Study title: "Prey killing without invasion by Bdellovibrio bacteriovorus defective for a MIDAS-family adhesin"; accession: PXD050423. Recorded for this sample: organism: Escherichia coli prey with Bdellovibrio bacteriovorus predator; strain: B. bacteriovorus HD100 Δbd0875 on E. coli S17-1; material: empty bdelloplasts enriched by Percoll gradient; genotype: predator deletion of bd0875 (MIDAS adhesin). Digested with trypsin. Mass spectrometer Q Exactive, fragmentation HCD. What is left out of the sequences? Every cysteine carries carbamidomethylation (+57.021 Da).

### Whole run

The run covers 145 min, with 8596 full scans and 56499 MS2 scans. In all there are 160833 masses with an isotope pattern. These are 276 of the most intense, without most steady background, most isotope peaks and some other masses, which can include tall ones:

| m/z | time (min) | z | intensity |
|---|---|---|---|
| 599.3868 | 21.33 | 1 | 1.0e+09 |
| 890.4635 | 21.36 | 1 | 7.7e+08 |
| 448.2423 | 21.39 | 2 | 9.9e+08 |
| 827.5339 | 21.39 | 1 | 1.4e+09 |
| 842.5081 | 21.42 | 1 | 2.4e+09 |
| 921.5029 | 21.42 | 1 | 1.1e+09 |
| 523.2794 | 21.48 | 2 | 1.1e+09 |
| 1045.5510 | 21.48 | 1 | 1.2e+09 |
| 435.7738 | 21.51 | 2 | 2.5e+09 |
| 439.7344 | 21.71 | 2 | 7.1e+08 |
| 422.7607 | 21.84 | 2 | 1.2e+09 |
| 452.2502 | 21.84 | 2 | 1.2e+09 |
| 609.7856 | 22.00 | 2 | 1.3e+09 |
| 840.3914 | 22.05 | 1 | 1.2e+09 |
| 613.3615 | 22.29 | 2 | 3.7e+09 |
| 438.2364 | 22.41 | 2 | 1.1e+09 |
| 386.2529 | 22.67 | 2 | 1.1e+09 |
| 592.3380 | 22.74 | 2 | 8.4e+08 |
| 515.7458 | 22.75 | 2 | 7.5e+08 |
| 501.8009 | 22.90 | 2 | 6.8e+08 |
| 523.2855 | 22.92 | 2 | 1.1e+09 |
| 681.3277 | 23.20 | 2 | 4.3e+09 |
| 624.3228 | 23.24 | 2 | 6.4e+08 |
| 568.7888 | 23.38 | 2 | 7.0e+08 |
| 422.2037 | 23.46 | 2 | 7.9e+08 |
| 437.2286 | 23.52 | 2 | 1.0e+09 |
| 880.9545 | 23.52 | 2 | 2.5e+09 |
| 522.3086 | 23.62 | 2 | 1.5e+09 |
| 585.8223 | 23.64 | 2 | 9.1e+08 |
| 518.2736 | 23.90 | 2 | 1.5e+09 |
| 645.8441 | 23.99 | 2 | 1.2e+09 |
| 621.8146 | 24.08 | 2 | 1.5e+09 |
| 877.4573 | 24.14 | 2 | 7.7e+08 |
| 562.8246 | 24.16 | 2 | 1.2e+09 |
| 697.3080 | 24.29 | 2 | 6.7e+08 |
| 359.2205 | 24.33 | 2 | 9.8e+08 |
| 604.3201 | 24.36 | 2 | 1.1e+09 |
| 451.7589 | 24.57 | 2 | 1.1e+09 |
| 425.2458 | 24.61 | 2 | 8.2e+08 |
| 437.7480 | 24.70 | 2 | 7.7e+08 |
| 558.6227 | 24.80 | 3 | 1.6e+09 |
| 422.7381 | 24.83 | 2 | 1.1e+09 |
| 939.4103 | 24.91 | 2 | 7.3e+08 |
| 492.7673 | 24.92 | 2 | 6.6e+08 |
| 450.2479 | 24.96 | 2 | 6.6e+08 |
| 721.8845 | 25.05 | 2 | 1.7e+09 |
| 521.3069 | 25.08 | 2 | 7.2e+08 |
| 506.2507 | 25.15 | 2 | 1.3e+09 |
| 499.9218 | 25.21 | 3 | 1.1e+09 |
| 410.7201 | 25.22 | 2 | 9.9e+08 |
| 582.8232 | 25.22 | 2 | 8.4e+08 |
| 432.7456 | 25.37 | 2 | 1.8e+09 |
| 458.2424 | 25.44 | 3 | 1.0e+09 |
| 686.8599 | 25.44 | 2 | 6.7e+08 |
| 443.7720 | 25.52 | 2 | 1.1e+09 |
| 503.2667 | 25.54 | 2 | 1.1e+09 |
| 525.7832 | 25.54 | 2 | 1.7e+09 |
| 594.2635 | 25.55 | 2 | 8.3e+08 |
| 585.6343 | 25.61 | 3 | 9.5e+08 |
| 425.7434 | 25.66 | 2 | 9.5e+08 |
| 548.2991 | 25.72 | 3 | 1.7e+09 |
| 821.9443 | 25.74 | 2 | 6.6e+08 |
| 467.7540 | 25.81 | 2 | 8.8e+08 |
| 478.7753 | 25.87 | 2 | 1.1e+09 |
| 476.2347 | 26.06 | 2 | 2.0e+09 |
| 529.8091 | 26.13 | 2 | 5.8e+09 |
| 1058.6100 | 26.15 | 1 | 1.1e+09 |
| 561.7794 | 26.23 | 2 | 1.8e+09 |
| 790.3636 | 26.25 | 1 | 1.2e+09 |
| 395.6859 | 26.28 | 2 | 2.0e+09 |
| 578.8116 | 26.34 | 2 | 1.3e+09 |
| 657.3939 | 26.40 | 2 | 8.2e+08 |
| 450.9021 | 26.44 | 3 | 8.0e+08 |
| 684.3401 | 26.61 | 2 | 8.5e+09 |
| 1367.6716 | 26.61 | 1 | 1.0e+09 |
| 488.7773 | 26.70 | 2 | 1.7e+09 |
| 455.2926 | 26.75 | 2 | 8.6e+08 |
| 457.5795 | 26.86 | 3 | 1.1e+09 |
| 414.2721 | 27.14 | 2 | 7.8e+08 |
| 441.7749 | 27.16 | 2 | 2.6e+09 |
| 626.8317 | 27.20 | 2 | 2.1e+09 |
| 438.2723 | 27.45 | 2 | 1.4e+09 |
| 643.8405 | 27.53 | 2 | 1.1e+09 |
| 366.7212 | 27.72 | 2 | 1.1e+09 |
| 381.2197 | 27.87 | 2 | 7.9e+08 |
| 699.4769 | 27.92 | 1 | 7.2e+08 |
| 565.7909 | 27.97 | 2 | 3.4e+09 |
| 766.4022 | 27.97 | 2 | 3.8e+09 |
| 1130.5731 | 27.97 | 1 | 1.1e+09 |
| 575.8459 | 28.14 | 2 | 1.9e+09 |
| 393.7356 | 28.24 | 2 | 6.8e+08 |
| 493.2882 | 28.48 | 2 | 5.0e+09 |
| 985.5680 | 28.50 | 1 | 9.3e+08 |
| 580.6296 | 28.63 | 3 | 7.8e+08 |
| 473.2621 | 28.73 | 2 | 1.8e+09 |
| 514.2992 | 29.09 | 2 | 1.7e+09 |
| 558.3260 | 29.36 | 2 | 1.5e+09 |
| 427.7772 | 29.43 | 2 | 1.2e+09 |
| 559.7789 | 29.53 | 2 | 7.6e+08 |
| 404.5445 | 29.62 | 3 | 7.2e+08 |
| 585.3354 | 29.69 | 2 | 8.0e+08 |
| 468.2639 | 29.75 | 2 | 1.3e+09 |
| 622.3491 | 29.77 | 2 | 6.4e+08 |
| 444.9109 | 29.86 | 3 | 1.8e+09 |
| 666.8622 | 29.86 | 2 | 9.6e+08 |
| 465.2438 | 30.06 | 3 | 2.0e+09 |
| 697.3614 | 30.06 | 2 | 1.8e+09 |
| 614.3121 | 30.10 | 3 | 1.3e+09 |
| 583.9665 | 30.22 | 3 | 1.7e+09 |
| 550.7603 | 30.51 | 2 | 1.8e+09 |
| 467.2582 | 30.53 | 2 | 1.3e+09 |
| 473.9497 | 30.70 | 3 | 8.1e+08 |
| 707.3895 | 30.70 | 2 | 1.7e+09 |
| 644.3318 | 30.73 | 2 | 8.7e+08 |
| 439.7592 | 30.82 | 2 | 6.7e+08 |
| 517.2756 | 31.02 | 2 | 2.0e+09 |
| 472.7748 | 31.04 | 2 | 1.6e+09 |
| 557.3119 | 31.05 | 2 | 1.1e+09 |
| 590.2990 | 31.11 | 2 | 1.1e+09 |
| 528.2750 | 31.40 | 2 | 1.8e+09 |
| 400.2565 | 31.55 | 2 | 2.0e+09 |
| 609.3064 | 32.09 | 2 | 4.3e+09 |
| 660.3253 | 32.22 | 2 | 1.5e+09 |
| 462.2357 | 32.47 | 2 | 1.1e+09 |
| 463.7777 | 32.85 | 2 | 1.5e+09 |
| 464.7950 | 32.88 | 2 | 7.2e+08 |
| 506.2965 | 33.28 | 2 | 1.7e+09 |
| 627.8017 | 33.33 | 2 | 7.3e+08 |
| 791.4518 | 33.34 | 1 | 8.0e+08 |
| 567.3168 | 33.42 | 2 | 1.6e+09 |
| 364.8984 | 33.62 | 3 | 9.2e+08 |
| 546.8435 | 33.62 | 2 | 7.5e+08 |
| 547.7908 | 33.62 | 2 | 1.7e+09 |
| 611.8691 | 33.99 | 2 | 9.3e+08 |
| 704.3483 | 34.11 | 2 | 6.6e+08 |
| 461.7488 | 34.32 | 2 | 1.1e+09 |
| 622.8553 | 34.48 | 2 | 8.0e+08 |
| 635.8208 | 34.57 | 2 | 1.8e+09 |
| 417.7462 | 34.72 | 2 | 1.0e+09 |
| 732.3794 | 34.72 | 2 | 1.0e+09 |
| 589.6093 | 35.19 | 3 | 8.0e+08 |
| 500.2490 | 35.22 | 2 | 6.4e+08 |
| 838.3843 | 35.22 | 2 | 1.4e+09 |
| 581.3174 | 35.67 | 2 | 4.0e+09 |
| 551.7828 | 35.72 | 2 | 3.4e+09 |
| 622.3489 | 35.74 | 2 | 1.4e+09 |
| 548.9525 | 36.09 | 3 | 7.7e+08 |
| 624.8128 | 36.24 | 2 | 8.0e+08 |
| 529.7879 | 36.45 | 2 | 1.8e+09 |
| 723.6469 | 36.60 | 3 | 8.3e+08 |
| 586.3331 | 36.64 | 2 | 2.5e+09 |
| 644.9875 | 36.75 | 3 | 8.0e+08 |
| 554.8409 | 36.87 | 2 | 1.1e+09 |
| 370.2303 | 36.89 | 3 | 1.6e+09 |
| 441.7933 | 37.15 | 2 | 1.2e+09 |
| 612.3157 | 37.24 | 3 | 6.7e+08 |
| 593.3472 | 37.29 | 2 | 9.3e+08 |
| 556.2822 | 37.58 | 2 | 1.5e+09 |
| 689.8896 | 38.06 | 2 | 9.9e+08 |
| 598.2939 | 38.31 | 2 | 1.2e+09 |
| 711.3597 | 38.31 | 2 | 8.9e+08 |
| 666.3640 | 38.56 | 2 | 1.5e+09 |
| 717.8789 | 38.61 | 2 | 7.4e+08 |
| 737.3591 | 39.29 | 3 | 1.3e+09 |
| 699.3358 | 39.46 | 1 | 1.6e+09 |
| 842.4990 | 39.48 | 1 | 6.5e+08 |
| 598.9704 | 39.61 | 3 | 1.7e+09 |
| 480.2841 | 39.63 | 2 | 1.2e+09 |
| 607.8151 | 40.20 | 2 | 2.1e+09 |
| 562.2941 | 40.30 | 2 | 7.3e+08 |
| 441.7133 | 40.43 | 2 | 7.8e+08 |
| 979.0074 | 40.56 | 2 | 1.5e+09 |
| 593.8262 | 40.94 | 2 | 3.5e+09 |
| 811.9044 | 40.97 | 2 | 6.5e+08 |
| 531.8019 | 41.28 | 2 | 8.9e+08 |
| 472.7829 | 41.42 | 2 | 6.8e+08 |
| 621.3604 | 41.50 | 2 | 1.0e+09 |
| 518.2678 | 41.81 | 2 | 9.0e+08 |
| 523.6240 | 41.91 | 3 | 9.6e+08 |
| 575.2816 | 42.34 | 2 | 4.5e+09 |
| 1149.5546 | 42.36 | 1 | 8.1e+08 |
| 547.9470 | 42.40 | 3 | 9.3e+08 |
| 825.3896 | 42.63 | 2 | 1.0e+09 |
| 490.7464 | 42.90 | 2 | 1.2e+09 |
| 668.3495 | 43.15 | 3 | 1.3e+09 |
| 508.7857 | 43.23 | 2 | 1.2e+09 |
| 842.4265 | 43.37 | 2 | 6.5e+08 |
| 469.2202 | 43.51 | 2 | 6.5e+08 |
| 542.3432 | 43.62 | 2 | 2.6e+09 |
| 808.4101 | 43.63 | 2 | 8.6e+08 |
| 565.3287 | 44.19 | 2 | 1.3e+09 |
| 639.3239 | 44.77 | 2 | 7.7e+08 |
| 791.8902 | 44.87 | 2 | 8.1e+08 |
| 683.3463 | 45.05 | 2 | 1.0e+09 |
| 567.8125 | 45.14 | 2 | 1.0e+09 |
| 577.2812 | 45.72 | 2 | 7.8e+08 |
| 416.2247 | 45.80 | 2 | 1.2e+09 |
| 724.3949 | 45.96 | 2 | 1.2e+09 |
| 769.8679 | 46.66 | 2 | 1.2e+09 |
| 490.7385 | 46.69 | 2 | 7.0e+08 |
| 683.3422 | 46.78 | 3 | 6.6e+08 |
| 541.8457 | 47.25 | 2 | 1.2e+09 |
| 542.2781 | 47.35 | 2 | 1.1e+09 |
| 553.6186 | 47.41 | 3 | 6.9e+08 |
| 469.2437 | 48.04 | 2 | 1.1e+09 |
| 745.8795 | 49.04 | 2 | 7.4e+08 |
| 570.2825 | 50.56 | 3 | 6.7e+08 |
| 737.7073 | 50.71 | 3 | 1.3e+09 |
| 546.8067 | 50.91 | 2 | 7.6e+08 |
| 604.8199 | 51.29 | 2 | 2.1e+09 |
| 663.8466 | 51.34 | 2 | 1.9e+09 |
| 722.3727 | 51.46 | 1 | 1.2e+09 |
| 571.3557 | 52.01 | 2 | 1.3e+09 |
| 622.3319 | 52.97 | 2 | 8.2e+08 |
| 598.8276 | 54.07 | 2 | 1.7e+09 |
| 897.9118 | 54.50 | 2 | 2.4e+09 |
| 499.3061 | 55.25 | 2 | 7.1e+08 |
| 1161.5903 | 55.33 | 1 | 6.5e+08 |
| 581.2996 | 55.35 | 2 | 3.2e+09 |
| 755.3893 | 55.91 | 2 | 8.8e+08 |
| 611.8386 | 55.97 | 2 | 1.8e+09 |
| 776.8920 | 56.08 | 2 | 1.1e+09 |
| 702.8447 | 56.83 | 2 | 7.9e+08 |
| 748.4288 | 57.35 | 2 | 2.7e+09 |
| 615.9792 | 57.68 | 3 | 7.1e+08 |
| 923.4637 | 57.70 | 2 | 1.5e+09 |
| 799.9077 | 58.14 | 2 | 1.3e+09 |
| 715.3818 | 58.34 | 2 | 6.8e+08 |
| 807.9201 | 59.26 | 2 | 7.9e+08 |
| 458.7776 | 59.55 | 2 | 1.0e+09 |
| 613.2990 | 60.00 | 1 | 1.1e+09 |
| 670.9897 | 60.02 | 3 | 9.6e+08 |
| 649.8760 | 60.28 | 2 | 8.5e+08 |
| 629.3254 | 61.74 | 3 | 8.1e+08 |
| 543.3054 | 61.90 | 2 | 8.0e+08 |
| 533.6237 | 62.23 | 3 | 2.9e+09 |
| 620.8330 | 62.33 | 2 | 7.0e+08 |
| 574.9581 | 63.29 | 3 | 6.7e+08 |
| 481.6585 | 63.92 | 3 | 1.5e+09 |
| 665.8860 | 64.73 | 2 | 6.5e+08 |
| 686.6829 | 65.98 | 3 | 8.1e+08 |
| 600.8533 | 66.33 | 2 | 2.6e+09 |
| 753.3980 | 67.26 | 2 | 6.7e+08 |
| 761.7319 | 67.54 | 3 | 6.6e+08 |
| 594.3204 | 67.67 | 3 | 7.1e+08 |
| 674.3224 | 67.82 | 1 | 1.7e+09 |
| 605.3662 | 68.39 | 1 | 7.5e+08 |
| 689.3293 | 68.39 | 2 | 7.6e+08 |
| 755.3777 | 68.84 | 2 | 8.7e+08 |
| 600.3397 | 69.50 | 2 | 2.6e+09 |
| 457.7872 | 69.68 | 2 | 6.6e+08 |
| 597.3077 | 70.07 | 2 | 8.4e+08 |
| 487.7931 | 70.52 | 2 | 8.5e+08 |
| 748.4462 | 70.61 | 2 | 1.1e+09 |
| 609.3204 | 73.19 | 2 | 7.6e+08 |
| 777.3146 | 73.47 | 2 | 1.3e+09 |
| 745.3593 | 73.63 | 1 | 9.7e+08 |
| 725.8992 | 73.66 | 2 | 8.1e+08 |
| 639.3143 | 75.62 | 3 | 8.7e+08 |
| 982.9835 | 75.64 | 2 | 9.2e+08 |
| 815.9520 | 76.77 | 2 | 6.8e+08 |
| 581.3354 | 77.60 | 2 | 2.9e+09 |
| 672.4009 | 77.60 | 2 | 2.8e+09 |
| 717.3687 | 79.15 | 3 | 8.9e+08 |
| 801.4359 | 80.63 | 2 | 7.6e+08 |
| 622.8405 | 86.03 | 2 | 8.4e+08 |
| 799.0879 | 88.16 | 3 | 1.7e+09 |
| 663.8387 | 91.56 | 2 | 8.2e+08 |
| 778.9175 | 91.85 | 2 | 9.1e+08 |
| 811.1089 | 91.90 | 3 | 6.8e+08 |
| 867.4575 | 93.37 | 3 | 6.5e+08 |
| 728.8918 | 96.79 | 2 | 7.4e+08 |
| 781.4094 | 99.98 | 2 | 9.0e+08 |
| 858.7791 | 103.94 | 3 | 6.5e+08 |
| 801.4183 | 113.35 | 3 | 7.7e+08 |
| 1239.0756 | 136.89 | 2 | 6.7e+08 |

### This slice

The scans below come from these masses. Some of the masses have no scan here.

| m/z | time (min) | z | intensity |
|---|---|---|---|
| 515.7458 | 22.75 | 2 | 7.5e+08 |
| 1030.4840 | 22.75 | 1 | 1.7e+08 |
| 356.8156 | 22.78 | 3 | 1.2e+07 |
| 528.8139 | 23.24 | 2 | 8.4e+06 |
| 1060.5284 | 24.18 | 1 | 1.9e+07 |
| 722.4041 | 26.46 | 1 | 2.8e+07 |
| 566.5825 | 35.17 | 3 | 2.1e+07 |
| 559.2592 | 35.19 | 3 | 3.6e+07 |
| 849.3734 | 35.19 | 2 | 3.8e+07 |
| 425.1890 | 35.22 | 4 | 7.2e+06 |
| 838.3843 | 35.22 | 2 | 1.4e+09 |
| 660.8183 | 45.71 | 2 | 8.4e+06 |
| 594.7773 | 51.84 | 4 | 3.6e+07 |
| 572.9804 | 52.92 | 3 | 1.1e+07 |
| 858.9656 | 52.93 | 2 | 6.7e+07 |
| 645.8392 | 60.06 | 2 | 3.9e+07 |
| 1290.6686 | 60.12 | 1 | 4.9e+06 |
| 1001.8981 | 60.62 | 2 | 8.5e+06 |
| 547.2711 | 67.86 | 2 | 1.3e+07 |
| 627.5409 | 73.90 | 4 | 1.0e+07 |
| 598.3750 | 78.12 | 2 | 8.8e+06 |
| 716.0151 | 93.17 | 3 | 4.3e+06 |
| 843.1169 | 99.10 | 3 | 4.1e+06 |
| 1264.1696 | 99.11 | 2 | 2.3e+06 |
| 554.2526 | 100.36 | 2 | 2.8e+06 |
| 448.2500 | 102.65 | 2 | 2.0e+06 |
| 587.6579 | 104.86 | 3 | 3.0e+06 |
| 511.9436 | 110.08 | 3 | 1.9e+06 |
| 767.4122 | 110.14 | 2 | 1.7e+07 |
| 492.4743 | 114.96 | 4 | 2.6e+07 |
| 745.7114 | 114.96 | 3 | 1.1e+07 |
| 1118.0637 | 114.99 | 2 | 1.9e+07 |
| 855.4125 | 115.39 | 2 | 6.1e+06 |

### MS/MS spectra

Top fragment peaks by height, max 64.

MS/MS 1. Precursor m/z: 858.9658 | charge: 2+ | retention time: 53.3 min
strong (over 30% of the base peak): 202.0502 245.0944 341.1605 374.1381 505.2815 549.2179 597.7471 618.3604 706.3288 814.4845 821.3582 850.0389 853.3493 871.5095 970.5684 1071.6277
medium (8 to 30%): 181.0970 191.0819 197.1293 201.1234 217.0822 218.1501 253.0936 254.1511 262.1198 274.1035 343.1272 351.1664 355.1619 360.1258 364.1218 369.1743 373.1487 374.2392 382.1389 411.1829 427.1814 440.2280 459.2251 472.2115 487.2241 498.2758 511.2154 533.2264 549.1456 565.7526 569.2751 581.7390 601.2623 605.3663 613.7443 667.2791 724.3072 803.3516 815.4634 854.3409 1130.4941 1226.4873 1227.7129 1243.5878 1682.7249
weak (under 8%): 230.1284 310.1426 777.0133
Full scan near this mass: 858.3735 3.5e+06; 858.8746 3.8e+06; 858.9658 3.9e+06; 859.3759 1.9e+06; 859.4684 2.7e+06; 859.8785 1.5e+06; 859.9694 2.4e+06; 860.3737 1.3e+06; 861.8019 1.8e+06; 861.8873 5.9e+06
Annotated peaks: 218.1501 [y2], 374.2392 [y4], 505.2815 [y5], 618.3604 [y6], 814.4845 [y8], 871.5095 [y9], 970.5684 [y10], 1071.6277 [y11], 1227.7129 [y13], 201.1234 [y2-NH3], 472.2115 [b5-H2O], 254.1511 [VGP internal], 274.1035 [SEG internal], 498.2758 [PVLMG internal]
Candidate: VSSSEGVTVGPVLMGVAK
How sure: secure, 99%
Also possible: none close

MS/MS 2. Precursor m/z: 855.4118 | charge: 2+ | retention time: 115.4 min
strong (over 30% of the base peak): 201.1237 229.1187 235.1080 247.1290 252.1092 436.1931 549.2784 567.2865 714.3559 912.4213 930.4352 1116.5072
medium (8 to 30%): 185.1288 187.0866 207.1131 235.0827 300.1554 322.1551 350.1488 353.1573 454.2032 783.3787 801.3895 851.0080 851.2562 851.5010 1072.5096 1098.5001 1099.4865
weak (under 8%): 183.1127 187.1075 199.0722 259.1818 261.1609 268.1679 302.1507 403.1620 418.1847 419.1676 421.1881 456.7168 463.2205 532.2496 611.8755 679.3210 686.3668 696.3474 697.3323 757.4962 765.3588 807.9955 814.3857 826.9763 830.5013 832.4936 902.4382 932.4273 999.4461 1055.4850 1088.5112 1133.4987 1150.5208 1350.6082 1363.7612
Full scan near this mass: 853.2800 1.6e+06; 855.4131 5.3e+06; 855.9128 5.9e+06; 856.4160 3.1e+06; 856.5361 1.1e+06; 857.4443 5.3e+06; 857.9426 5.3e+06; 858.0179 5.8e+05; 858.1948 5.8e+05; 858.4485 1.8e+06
Annotated peaks: 247.1290 [y2], 252.1092 [b2], 353.1573 [b3], 454.2032 [b4], 567.2865 [b5], 714.3559 [b6], 801.3895 [b7], 930.4352 [b8], 1116.5072 [b9], 1350.6082 [b11], 229.1187 [y2-H2O], 235.0827 [b2-NH3], 436.1931 [b4-H2O], 549.2784 [b5-H2O], 696.3474 [b6-H2O], 697.3323 [b6-NH3], 783.3787 [b7-H2O], 912.4213 [b8-H2O], 456.7168 [b8-H2O++], 1098.5001 [b9-H2O], 1099.4865 [b9-NH3], 902.4382 [a8], 1088.5112 [a9], 185.1288 [AL internal], 207.1131 [FS-CO internal], 235.1080 [FS internal], 261.1609 [IF internal], 300.1554 [ALD internal], 322.1551 [WY-CO internal], 350.1488 [WY internal], 403.1620 [SEW internal], 421.1881 [WYA internal], 463.2205 [YALD internal]
Candidate: NHTTIFSEWYALDL
How sure: secure, 99%
Also possible: none close

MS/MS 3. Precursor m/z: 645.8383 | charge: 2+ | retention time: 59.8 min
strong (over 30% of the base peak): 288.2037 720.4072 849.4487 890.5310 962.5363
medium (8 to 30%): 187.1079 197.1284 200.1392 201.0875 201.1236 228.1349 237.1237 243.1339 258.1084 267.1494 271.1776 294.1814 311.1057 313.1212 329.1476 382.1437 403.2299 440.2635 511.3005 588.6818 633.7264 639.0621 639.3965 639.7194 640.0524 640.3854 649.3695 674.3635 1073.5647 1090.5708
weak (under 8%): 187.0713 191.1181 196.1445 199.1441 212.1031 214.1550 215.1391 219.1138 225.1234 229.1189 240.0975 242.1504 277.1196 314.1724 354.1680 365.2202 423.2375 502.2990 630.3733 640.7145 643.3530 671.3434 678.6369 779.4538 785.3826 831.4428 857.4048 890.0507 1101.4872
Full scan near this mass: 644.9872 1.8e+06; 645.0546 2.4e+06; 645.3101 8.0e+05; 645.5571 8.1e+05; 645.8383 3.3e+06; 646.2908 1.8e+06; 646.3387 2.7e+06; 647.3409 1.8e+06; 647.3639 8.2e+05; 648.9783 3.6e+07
Annotated peaks: 288.2037 [y2], 403.2299 [y3], 502.2990 [y4], 649.3695 [y5], 720.4072 [y6], 849.4487 [y7], 962.5363 [y8], 201.0875 [b2], 329.1476 [b3], 271.1776 [y2-NH3], 831.4428 [y7-H2O], 1073.5647 [y9-NH3], 314.1724 [LEA internal]
Candidate: AEQLEAFVDLR
How sure: secure, 99%
Also possible: none close

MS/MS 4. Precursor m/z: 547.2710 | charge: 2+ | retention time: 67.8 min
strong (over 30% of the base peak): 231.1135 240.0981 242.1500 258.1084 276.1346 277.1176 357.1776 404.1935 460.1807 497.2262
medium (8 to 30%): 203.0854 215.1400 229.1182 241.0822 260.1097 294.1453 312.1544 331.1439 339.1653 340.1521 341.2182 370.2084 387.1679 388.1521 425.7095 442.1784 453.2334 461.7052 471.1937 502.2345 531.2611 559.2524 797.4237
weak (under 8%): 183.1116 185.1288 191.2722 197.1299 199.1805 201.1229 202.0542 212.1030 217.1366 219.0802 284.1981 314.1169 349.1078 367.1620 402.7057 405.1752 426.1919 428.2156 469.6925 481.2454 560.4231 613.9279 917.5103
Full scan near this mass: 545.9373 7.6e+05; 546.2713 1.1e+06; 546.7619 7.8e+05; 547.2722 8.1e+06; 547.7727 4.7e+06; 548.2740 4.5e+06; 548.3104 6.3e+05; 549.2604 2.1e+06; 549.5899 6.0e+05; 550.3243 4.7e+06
Annotated peaks: 294.1453 [y2], 203.0854 [b2], 331.1439 [b3], 559.2524 [b5], 276.1346 [y2-H2O], 277.1176 [y2-NH3], 404.1935 [y3-H2O], 405.1752 [y3-NH3], 314.1169 [b3-NH3], 442.1784 [b4-H2O], 531.2611 [a5], 339.1653 [QEV-H2O internal], 341.2182 [VLQ internal], 357.1776 [QEV internal], 370.2084 [LQQ internal]
Candidate: AMQEVLQQF
How sure: secure, 99%
Also possible: none close

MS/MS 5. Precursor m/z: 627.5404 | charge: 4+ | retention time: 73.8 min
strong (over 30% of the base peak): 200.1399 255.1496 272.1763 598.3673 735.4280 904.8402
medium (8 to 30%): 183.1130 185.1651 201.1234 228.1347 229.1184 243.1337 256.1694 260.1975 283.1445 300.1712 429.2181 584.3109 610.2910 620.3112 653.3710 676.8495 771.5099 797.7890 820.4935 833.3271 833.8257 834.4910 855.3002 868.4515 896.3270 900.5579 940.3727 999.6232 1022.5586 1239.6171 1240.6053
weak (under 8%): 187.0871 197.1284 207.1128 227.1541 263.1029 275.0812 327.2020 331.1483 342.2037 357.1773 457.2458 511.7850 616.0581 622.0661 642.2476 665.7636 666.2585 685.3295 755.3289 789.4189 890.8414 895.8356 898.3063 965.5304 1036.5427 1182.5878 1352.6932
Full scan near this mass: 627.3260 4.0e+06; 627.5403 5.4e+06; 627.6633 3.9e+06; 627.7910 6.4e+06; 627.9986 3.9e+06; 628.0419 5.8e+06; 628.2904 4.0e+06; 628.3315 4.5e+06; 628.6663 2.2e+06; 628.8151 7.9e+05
Annotated peaks: 260.1975 [y2], 820.4935 [y7], 228.1347 [b2], 327.2020 [b3], 665.7636 [b12++], 200.1399 [a2]
Candidate: NIVDGNHQMEPGMPESFNVLLK with a calcium ion in place of two protons (+37.947 Da) (unlocalised)
How sure: uncertain, 40%
Also possible: anything else (uncertain, 60%)

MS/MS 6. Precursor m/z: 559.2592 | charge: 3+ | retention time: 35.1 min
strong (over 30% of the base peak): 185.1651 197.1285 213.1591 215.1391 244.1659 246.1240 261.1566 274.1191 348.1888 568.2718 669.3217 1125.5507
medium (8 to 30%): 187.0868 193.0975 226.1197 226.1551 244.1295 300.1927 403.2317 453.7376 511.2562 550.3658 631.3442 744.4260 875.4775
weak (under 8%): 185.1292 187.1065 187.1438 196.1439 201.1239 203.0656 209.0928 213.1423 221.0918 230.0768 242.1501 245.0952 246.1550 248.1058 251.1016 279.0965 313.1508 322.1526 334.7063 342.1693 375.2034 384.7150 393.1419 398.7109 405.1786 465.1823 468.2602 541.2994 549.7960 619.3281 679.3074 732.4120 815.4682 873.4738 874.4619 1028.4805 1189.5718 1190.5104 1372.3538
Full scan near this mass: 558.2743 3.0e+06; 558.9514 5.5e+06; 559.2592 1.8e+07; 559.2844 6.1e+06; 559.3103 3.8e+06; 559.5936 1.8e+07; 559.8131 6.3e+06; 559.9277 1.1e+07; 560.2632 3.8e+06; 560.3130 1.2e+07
Annotated peaks: 261.1566 [y2], 348.1888 [y3], 511.2562 [y4], 568.2718 [y5], 669.3217 [y6], 1190.5104 [y10], 213.1591 [b2], 300.1927 [b3], 244.1295 [y2-NH3], 468.2602 [b4-H2O], 185.1651 [a2], 393.1419 [YDN internal]
Candidate: LVSWYDNETGYSNK
How sure: secure, 99%
Also possible: none close

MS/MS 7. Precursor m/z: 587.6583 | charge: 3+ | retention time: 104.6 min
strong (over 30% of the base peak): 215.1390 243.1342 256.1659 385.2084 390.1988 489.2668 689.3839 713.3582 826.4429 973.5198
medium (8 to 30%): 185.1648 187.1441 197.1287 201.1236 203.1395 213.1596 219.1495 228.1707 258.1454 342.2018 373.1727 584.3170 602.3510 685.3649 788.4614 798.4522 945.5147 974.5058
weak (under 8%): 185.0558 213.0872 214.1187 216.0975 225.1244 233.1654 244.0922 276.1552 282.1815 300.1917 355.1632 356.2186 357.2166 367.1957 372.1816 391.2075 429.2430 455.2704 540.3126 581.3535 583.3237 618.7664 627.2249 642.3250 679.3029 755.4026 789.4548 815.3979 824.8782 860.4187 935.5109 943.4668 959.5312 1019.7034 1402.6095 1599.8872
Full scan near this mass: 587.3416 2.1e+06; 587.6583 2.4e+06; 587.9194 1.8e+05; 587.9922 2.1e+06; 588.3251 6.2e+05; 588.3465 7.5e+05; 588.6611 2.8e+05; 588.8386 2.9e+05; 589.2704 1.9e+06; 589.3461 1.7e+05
Annotated peaks: 276.1552 [y2], 390.1988 [y3], 489.2668 [y4], 602.3510 [y5], 689.3839 [y6], 455.2704 [b4], 584.3170 [b5], 713.3582 [b6], 826.4429 [b7], 973.5198 [b8], 258.1454 [y2-H2O], 373.1727 [y3-NH3], 685.3649 [a6], 798.4522 [a7], 945.5147 [a8], 185.1648 [LV-CO internal], 201.1236 [SL internal], 213.1596 [LV internal], 214.1187 [VN internal], 215.1390 [LE-CO internal], 216.0975 [NE-CO internal], 225.1244 [LE-H2O internal], 243.1342 [LE internal], 244.0922 [NE internal], 282.1815 [VSL-H2O internal], 300.1917 [VSL internal]
Candidate: ANRLEELFVSLVNEK
How sure: secure, 99%
Also possible: none close

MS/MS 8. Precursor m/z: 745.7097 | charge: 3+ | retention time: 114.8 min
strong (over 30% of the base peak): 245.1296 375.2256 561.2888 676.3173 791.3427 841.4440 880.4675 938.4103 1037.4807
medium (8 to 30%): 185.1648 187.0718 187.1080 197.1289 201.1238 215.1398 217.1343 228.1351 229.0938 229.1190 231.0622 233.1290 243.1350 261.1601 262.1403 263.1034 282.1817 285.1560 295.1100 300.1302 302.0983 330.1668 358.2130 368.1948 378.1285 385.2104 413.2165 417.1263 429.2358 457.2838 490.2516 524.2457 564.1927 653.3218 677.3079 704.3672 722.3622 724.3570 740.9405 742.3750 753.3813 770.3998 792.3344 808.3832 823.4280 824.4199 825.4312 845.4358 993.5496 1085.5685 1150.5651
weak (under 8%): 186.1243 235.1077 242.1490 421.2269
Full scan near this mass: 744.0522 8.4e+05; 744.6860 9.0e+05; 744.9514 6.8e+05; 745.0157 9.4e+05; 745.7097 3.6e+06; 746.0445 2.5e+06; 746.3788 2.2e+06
Annotated peaks: 262.1403 [y2], 375.2256 [y3], 490.2516 [y4], 561.2888 [y5], 676.3173 [y6], 791.3427 [y7], 938.4103 [y8], 1037.4807 [y9], 1150.5651 [y10], 187.1080 [b2], 429.2358 [b4], 770.3998 [b8], 841.4440 [b9], 1085.5685 [b11], 724.3570 [y13-H2O++], 282.1817 [b3-H2O], 753.3813 [b8-NH3], 823.4280 [b9-H2O], 824.4199 [b9-NH3], 187.0718 [DA internal], 201.1238 [SL internal], 215.1398 [LE-CO internal], 217.1343 [PF-CO internal], 228.1351 [LGG internal], 229.0938 [GGN internal], 229.1190 [DL internal], 231.0622 [DD internal], 235.1077 [FD-CO internal], 243.1350 [LE internal], 245.1296 [PF internal], 261.1601 [FI internal], 263.1034 [FD internal], 300.1302 [GGNA internal], 302.0983 [DDA internal], 330.1668 [SLE internal], 358.2130 [PFI internal], 378.1285 [FDD internal], 417.1263 [DDAD internal], 457.2838 [PFIV internal]
Candidate: VSLELGGNAPFIVFDDADLDK
How sure: secure, 99%
Also possible: none close

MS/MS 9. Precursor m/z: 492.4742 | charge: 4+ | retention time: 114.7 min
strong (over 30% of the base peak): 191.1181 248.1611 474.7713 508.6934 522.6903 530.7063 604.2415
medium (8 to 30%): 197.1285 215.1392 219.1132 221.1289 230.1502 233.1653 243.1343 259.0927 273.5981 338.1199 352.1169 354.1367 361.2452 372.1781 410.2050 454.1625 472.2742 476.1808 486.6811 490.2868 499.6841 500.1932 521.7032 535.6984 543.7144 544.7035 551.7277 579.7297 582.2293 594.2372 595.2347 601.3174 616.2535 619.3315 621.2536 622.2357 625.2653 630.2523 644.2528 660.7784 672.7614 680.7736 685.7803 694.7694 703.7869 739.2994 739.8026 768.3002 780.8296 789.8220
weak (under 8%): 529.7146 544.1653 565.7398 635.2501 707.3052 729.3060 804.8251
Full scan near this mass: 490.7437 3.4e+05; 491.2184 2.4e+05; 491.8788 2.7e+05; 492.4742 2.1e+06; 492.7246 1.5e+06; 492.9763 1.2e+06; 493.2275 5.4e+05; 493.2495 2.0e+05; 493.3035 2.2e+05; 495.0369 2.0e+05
Annotated peaks: 248.1611 [y2], 361.2452 [y3], 490.2868 [y4], 619.3315 [y5], 219.1132 [b2], 544.7035 [b9++], 739.2994 [b12++], 230.1502 [y2-H2O], 472.2742 [y4-H2O], 601.3174 [y5-H2O], 535.6984 [b9-H2O++], 191.1181 [a2], 372.1781 [LEE internal], 739.8026 [b12++ isotope]
Candidate: AFTSEEFTHFLEELTK + a calcium ion in place of two protons (+37.947 Da) (site open)
How sure: uncertain, 40%
Also possible: anything else (uncertain, 60%)

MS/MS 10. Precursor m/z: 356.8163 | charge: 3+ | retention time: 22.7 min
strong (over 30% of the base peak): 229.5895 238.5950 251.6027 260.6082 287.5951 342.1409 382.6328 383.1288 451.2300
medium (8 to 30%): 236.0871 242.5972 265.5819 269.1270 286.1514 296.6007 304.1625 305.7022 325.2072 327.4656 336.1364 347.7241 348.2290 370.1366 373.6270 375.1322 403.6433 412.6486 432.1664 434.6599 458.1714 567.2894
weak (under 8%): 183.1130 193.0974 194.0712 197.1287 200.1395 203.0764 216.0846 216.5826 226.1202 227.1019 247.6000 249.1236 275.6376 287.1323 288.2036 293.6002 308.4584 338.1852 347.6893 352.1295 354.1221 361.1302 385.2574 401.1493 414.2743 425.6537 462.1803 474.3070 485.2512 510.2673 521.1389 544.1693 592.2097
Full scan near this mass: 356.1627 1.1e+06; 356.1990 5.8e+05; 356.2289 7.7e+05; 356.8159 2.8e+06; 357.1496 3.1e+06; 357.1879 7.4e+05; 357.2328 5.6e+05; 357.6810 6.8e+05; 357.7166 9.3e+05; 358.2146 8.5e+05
Annotated peaks: no assignments
Candidate: no reliable match

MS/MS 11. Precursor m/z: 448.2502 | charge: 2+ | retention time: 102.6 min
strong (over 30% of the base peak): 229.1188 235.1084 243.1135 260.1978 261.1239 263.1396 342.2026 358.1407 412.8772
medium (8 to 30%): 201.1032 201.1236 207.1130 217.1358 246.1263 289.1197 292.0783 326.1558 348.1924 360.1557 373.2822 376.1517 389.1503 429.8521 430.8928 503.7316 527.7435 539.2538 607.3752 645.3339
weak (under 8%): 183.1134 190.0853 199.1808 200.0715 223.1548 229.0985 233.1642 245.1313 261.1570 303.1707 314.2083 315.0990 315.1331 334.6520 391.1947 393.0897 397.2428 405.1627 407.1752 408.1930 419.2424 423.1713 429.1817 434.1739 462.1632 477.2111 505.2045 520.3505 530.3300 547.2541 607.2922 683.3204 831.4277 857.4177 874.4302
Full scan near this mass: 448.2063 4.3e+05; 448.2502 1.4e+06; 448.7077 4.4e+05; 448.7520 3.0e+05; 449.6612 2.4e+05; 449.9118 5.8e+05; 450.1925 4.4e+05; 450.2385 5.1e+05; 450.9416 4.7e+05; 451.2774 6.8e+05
Annotated peaks: 260.1978 [y2], 373.2822 [y3], 520.3505 [y4], 261.1239 [b2], 376.1517 [b3], 243.1135 [b2-H2O], 358.1407 [b3-H2O]
Candidate: M[Oxidation]IDFLLK
How sure: favoured, 65%
Also possible: FIM[Oxidation]DIKI (outside chance, 20%); anything else (outside chance, 15%)

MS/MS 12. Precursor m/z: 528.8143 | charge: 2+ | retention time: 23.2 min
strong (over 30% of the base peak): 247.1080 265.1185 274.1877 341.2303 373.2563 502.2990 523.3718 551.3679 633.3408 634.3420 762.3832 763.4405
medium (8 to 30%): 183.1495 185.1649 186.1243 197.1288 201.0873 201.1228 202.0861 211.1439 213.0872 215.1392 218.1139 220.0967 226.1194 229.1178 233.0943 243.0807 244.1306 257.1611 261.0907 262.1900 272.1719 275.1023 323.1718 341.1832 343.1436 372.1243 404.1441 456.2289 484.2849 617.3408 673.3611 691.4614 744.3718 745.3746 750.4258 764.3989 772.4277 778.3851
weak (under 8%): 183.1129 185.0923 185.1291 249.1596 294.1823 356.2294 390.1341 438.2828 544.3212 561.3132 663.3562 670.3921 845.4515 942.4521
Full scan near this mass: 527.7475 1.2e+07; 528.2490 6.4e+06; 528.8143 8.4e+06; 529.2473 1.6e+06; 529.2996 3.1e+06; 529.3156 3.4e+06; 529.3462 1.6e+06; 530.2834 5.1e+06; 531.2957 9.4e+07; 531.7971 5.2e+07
Annotated peaks: 294.1823 [y2], 185.1291 [b2], 341.2303 [b3], 438.2828 [b4], 551.3679 [b5], 763.4405 [b7], 523.3718 [a5]
Candidate: ALRPLPDKF
How sure: uncertain, 55%
Also possible: anything else (uncertain, 45%)

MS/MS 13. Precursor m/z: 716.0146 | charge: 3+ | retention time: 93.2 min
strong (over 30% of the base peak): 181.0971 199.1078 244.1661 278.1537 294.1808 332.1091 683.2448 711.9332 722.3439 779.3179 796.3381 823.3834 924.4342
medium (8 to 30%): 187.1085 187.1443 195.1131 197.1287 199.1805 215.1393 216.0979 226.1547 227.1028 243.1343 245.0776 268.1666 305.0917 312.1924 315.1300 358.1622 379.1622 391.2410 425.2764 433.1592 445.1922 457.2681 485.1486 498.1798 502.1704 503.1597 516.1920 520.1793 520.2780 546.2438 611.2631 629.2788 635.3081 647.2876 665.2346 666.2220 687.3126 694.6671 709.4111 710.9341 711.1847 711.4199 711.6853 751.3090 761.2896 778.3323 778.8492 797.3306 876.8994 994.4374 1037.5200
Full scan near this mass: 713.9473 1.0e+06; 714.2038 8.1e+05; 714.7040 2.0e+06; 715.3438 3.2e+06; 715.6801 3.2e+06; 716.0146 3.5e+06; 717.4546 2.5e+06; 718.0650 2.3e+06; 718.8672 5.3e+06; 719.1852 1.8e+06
Annotated peaks: 278.1537 [y2], 391.2410 [y3], 520.2780 [y4], 635.3081 [y5], 722.3439 [y6], 823.3834 [y7], 924.4342 [y8], 1037.5200 [y9], 305.0917 [b3], 520.1793 [b5], 683.2448 [b6], 796.3381 [b7], 994.4374 [b9], 502.1704 [b5-H2O], 503.1597 [b5-NH3], 665.2346 [b6-H2O], 666.2220 [b6-NH3], 778.3323 [b7-H2O], 779.3179 [b7-NH3], 294.1808 [LPT-H2O internal], 312.1924 [LPT internal], 332.1091 [SDE internal], 358.1622 [DEL internal], 379.1622 [TNY internal], 425.2764 [LPTL internal], 433.1592 [TSDE internal], 445.1922 [SDEL internal]
Candidate: SGCTNYLPTLITTSDELMK as its M+2 isotope
How sure: secure, 99%
Also possible: none close

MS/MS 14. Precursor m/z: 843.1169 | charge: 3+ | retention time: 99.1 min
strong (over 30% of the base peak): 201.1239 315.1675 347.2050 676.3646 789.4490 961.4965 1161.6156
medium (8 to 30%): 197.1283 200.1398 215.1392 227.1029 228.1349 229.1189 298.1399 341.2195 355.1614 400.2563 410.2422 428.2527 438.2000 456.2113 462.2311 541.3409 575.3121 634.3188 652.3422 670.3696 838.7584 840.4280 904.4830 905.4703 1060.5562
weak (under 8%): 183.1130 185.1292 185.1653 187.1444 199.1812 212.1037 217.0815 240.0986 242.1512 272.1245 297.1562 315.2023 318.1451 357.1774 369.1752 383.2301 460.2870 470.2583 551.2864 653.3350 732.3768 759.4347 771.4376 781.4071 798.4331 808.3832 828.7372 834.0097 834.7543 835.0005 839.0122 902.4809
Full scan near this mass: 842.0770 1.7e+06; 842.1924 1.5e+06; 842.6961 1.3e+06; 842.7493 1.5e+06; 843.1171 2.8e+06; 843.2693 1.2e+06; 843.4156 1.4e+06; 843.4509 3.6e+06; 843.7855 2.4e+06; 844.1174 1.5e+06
Annotated peaks: 347.2050 [y3], 462.2311 [y4], 575.3121 [y5], 676.3646 [y6], 789.4490 [y7], 904.4830 [y8], 961.4965 [y9], 1060.5562 [y10], 1161.6156 [y11], 201.1239 [b2], 315.1675 [b3], 428.2527 [b4], 541.3409 [b5], 670.3696 [b6], 798.4331 [b7], 771.4376 [y7-H2O], 183.1130 [b2-H2O], 297.1562 [b3-H2O], 298.1399 [b3-NH3], 410.2422 [b4-H2O], 781.4071 [b7-NH3], 400.2563 [a4], 187.1444 [TI-CO internal], 197.1283 [TI-H2O internal], 200.1398 [IN-CO internal], 215.1392 [TI internal], 217.0815 [DT internal], 227.1029 [PE internal], 228.1349 [IN internal], 229.1189 [DI internal], 272.1245 [VGD internal], 341.2195 [INL internal], 355.1614 [EQP internal], 456.2113 [PEAGT internal]
Candidate: SINLLEQPEAGTITVGDITIDTAR
How sure: secure, 99%
Also possible: none close

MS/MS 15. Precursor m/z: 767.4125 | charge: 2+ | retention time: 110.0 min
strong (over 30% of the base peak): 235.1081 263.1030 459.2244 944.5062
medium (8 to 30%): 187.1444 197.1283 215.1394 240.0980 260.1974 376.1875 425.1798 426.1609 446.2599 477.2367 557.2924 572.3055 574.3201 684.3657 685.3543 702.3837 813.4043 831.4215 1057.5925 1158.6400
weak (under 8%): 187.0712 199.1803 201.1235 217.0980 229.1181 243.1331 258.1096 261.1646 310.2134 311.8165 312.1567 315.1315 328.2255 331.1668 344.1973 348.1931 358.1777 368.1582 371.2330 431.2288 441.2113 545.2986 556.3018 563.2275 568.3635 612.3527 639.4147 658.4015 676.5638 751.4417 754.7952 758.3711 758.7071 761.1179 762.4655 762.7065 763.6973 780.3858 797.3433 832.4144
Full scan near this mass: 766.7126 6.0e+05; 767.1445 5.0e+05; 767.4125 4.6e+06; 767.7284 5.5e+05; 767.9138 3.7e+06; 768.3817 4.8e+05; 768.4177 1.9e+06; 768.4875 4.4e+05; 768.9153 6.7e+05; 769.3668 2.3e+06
Annotated peaks: 260.1974 [y2], 446.2599 [y4], 574.3201 [y5], 702.3837 [y6], 831.4215 [y7], 944.5062 [y8], 1057.5925 [y9], 1158.6400 [y10], 263.1030 [b2], 376.1875 [b3], 477.2367 [b4], 371.2330 [y3-H2O], 557.2924 [y5-NH3], 684.3657 [y6-H2O], 685.3543 [y6-NH3], 813.4043 [y7-H2O], 358.1777 [b3-H2O], 459.2244 [b4-H2O], 572.3055 [b5-H2O], 235.1081 [a2], 348.1931 [a3], 187.0712 [GE internal], 187.1444 [LT-CO internal], 197.1283 [LT-H2O internal], 215.1394 [LT internal], 240.0980 [EQ-H2O internal], 243.1331 [LE internal], 258.1096 [EQ internal], 310.2134 [LTL-H2O internal], 315.1315 [QGE internal], 328.2255 [LTL internal]
Candidate: DFLTLLEQQGELK
How sure: secure, 99%
Also possible: none close

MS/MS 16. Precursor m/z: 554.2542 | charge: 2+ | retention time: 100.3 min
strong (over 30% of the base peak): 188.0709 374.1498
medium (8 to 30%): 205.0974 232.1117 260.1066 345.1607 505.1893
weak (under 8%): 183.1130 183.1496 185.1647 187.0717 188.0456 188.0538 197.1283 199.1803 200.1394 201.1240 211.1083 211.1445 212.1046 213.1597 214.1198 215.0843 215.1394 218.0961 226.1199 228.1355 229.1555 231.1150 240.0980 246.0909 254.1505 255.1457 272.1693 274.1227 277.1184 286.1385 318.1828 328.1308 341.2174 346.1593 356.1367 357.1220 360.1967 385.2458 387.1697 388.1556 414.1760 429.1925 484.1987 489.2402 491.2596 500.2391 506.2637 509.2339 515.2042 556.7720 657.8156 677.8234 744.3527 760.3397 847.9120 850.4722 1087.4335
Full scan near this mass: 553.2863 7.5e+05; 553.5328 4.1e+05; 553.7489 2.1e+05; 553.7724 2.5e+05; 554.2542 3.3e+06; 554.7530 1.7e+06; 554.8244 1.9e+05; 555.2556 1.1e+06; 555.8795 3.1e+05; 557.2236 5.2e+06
Annotated peaks: 205.0974 [y1], 318.1828 [y2], 260.1066 [b2], 374.1498 [b3], 505.1893 [b4], 356.1367 [b3-H2O], 357.1220 [b3-NH3], 232.1117 [a2], 286.1385 [VAD internal], 345.1607 [VNM internal]
Candidate: CVNMVADLW
How sure: secure, 98%
Also possible: none close

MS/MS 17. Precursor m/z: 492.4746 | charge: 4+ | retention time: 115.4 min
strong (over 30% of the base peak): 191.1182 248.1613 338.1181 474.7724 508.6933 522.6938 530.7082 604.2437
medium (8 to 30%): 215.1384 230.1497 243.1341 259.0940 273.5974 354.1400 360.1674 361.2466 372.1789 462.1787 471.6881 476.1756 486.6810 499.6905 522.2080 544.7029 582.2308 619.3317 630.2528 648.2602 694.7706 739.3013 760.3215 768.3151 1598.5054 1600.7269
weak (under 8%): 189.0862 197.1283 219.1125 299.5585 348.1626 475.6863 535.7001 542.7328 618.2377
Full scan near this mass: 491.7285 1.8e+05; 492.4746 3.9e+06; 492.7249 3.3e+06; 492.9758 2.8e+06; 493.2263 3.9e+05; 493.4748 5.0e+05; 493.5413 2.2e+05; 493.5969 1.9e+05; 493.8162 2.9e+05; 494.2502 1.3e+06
Annotated peaks: 248.1613 [y2], 361.2466 [y3], 619.3317 [y5], 219.1125 [b2], 544.7029 [b9++], 618.2377 [b10++], 739.3013 [b12++], 230.1497 [y2-H2O], 535.7001 [b9-H2O++], 191.1182 [a2], 372.1789 [LEE internal]
Candidate: AFTSEEFTHFLEELTK with a calcium ion in place of two protons (+37.947 Da); the site is not settled
How sure: uncertain, 40%
Also possible: anything else (uncertain, 60%)

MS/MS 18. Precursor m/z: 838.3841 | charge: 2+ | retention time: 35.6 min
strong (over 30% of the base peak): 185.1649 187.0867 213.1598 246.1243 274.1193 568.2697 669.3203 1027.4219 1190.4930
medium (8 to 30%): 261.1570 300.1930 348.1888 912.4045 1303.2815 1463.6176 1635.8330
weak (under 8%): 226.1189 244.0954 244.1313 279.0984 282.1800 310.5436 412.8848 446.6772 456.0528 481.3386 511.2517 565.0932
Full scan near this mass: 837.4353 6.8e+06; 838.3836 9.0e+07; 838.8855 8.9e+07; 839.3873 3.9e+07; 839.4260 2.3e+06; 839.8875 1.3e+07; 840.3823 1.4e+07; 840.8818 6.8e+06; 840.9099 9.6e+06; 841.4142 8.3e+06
The same neutral mass as scan 6, in a different charge state. Shared peaks include that scan's b2, b3, y2, y3, y4, y5, y6 and y10.
Annotated peaks: 261.1570 [y2], 348.1888 [y3], 511.2517 [y4], 568.2697 [y5], 669.3203 [y6], 912.4045 [y8], 1027.4219 [y9], 1190.4930 [y10], 1463.6176 [y12], 213.1598 [b2], 300.1930 [b3], 244.1313 [y2-NH3], 282.1800 [b3-H2O], 185.1649 [a2], 246.1243 [SW-CO internal], 274.1193 [SW internal], 279.0984 [YD internal]
Candidate: LVSWYDNETGYSNK
How sure: secure, 99%
Also possible: none close

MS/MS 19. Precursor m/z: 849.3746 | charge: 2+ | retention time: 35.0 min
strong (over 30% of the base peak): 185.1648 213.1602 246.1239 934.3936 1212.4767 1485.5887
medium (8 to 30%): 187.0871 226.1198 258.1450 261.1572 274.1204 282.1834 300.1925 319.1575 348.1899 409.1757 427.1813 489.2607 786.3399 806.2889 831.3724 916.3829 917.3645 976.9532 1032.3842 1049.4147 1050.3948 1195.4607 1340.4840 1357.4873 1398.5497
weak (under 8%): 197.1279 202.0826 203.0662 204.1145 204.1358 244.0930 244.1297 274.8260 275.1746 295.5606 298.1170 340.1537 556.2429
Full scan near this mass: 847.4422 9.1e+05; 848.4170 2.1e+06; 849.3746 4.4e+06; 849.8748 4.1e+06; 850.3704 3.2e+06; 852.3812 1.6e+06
Against scan 6, this peptide measures about 21.98 Da heavier. Recurring here: that scan's b2, b3, y2 and y3. Moved by the same mass: that scan's y10 to 1212.4767.
Annotated peaks: 261.1572 [y2], 348.1899 [y3], 934.3936 [y8], 1049.4147 [y9], 1212.4767 [y10], 1398.5497 [y11], 1485.5887 [y12], 213.1602 [b2], 300.1925 [b3], 244.1297 [y2-NH3], 916.3829 [y8-H2O], 917.3645 [y8-NH3], 1032.3842 [y9-NH3], 1195.4607 [y10-NH3], 282.1834 [b3-H2O], 185.1648 [a2], 202.0826 [SN internal], 246.1239 [SW-CO internal], 274.1204 [SW internal], 409.1757 [TGYS internal]
Candidate: LVSWYDNETGYSNK with a sodium ion in place of a proton (+21.982 Da) (unlocalised)
How sure: probable, 90%
Also possible: none close

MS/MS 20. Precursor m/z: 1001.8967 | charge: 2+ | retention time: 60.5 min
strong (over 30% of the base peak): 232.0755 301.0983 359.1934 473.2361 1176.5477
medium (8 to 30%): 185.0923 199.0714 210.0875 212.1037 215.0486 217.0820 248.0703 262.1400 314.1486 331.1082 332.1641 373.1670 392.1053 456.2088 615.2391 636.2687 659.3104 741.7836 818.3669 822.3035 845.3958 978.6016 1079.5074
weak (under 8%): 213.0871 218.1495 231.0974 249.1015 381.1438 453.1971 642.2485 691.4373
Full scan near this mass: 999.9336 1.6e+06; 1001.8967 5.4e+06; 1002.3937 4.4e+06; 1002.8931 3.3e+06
Annotated peaks: 262.1400 [y2], 359.1934 [y3], 473.2361 [y4], 659.3104 [y5], 845.3958 [y6], 1176.5477 [y9], 232.0755 [b2], 392.1053 [b3], 456.2088 [y4-NH3], 185.0923 [PS internal], 212.1037 [NP internal], 213.0871 [PD internal], 248.0703 [CS internal], 373.1670 [WW internal], 818.3669 [PSFWWN internal]
Candidate: ACCSTSCPSFWWNPDK
How sure: secure, 99%
Also possible: none close

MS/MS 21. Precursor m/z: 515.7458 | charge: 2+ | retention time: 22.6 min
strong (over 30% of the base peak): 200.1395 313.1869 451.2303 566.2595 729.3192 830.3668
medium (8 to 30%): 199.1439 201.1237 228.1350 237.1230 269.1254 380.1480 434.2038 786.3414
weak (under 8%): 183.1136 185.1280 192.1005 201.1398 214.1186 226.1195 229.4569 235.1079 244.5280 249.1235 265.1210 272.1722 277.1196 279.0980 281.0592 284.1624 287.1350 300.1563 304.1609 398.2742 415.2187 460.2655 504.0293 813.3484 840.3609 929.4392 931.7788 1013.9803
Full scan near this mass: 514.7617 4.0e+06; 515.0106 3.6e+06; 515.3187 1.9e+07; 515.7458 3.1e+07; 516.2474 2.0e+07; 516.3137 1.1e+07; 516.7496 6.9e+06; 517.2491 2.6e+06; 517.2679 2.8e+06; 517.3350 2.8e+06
Annotated peaks: 304.1609 [y2], 451.2303 [y3], 566.2595 [y4], 729.3192 [y5], 830.3668 [y6], 929.4392 [y7], 201.1237 [b2], 287.1350 [y2-NH3], 434.2038 [y3-NH3], 813.3484 [y6-NH3], 183.1136 [b2-H2O], 284.1624 [b3-H2O], 237.1230 [TY-CO internal], 249.1235 [FE-CO internal], 265.1210 [TY internal], 277.1196 [FE internal], 279.0980 [YD internal], 380.1480 [TYD internal]
Candidate: TVTYDFER
How sure: secure, 99%
Also possible: none close

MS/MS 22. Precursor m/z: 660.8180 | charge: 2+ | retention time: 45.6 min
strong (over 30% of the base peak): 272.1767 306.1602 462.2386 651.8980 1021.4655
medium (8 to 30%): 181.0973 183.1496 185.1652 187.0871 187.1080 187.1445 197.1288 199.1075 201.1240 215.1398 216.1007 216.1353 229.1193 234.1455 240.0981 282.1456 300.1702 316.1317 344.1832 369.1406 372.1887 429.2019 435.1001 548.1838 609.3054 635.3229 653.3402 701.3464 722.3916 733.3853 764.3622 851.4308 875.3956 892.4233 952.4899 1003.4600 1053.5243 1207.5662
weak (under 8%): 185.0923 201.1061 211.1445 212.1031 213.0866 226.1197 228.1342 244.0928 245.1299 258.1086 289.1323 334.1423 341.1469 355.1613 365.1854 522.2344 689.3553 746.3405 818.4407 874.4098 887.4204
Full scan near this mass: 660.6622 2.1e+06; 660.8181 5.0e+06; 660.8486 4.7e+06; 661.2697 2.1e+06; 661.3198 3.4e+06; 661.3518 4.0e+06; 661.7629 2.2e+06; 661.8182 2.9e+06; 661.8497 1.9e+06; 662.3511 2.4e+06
Annotated peaks: 306.1602 [y2], 522.2344 [y4], 635.3229 [y5], 764.3622 [y6], 892.4233 [y7], 1021.4655 [y8], 300.1702 [b2], 289.1323 [y2-NH3], 874.4098 [y7-H2O], 875.3956 [y7-NH3], 1003.4600 [y8-H2O], 272.1767 [a2], 344.1832 [ELT internal]
Candidate: IWEQELTDMR
How sure: secure, 99%
Also possible: none close

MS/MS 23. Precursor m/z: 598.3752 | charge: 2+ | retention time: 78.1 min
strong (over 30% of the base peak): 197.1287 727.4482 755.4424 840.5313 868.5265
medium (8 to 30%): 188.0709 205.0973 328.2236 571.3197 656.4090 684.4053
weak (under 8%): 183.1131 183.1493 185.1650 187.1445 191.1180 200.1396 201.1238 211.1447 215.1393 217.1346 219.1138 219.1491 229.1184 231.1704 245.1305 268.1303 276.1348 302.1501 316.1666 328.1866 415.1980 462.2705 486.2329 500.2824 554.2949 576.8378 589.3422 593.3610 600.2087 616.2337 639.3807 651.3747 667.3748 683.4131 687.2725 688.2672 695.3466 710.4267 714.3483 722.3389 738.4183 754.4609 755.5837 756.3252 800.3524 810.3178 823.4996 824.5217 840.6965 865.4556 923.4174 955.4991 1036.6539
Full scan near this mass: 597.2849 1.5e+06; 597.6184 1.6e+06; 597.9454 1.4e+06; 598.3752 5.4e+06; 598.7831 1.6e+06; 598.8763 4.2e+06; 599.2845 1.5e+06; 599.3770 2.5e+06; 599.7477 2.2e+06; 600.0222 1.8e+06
Annotated peaks: 231.1704 [y2], 328.2236 [y3], 500.2824 [b4], 571.3197 [b5], 684.4053 [b6], 755.4424 [b7], 868.5265 [b8], 554.2949 [b5-NH3], 667.3748 [b6-NH3], 738.4183 [b7-NH3], 656.4090 [a6], 727.4482 [a7], 840.5313 [a8], 183.1493 [IP-CO internal], 187.1445 [IT-CO internal], 197.1287 [PV internal], 211.1447 [IP internal], 215.1393 [IT internal]
Candidate: RITEALAIPVI
How sure: secure, 99%
Also possible: none close

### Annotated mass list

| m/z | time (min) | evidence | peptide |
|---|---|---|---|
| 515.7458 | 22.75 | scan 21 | TVTYDFER |
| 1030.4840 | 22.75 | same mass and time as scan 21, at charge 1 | TVTYDFER |
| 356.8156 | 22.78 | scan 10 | unknown |
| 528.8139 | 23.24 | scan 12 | ALRPLPDKF (uncertain) |
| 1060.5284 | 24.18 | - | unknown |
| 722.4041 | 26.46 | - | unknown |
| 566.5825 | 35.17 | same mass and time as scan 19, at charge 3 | LVSWYDNETGYSNK + a sodium ion in place of a proton (+21.982 Da) (site open) |
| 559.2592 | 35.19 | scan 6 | LVSWYDNETGYSNK |
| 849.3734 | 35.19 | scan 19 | LVSWYDNETGYSNK with a sodium ion in place of a proton (+21.982 Da); the site is not settled |
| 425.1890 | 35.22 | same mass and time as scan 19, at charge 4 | LVSWYDNETGYSNK and a sodium ion in place of a proton (+21.982 Da), position not fixed by the fragments |
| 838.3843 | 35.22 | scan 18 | LVSWYDNETGYSNK |
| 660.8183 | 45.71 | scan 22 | IWEQELTDMR |
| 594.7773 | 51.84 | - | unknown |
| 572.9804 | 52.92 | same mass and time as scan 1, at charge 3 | VSSSEGVTVGPVLMGVAK |
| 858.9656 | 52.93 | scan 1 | VSSSEGVTVGPVLMGVAK |
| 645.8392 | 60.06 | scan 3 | AEQLEAFVDLR |
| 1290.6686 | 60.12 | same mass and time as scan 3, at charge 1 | AEQLEAFVDLR |
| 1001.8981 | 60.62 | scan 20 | ACCSTSCPSFWWNPDK |
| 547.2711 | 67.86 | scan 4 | AMQEVLQQF |
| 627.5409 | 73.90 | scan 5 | NIVDGNHQMEPGMPESFNVLLK + a calcium ion in place of two protons (+37.947 Da) (site open) (only a guess) |
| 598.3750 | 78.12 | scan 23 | RITEALAIPVI |
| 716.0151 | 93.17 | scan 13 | SGCTNYLPTLITTSDELMK as its M+2 isotope |
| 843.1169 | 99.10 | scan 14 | SINLLEQPEAGTITVGDITIDTAR |
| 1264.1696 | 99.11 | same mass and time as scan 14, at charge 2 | SINLLEQPEAGTITVGDITIDTAR |
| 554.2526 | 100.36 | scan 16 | CVNMVADLW |
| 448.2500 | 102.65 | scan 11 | M[Oxidation]IDFLLK (uncertain) |
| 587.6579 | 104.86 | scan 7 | ANRLEELFVSLVNEK |
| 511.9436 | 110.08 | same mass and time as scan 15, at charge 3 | DFLTLLEQQGELK |
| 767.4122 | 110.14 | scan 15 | DFLTLLEQQGELK |
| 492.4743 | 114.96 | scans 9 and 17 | AFTSEEFTHFLEELTK plus a calcium ion in place of two protons (+37.947 Da), site not determined (only a guess) |
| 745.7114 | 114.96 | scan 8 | VSLELGGNAPFIVFDDADLDK |
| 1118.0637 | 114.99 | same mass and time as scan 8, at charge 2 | VSLELGGNAPFIVFDDADLDK |
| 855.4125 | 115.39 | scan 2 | NHTTIFSEWYALDL |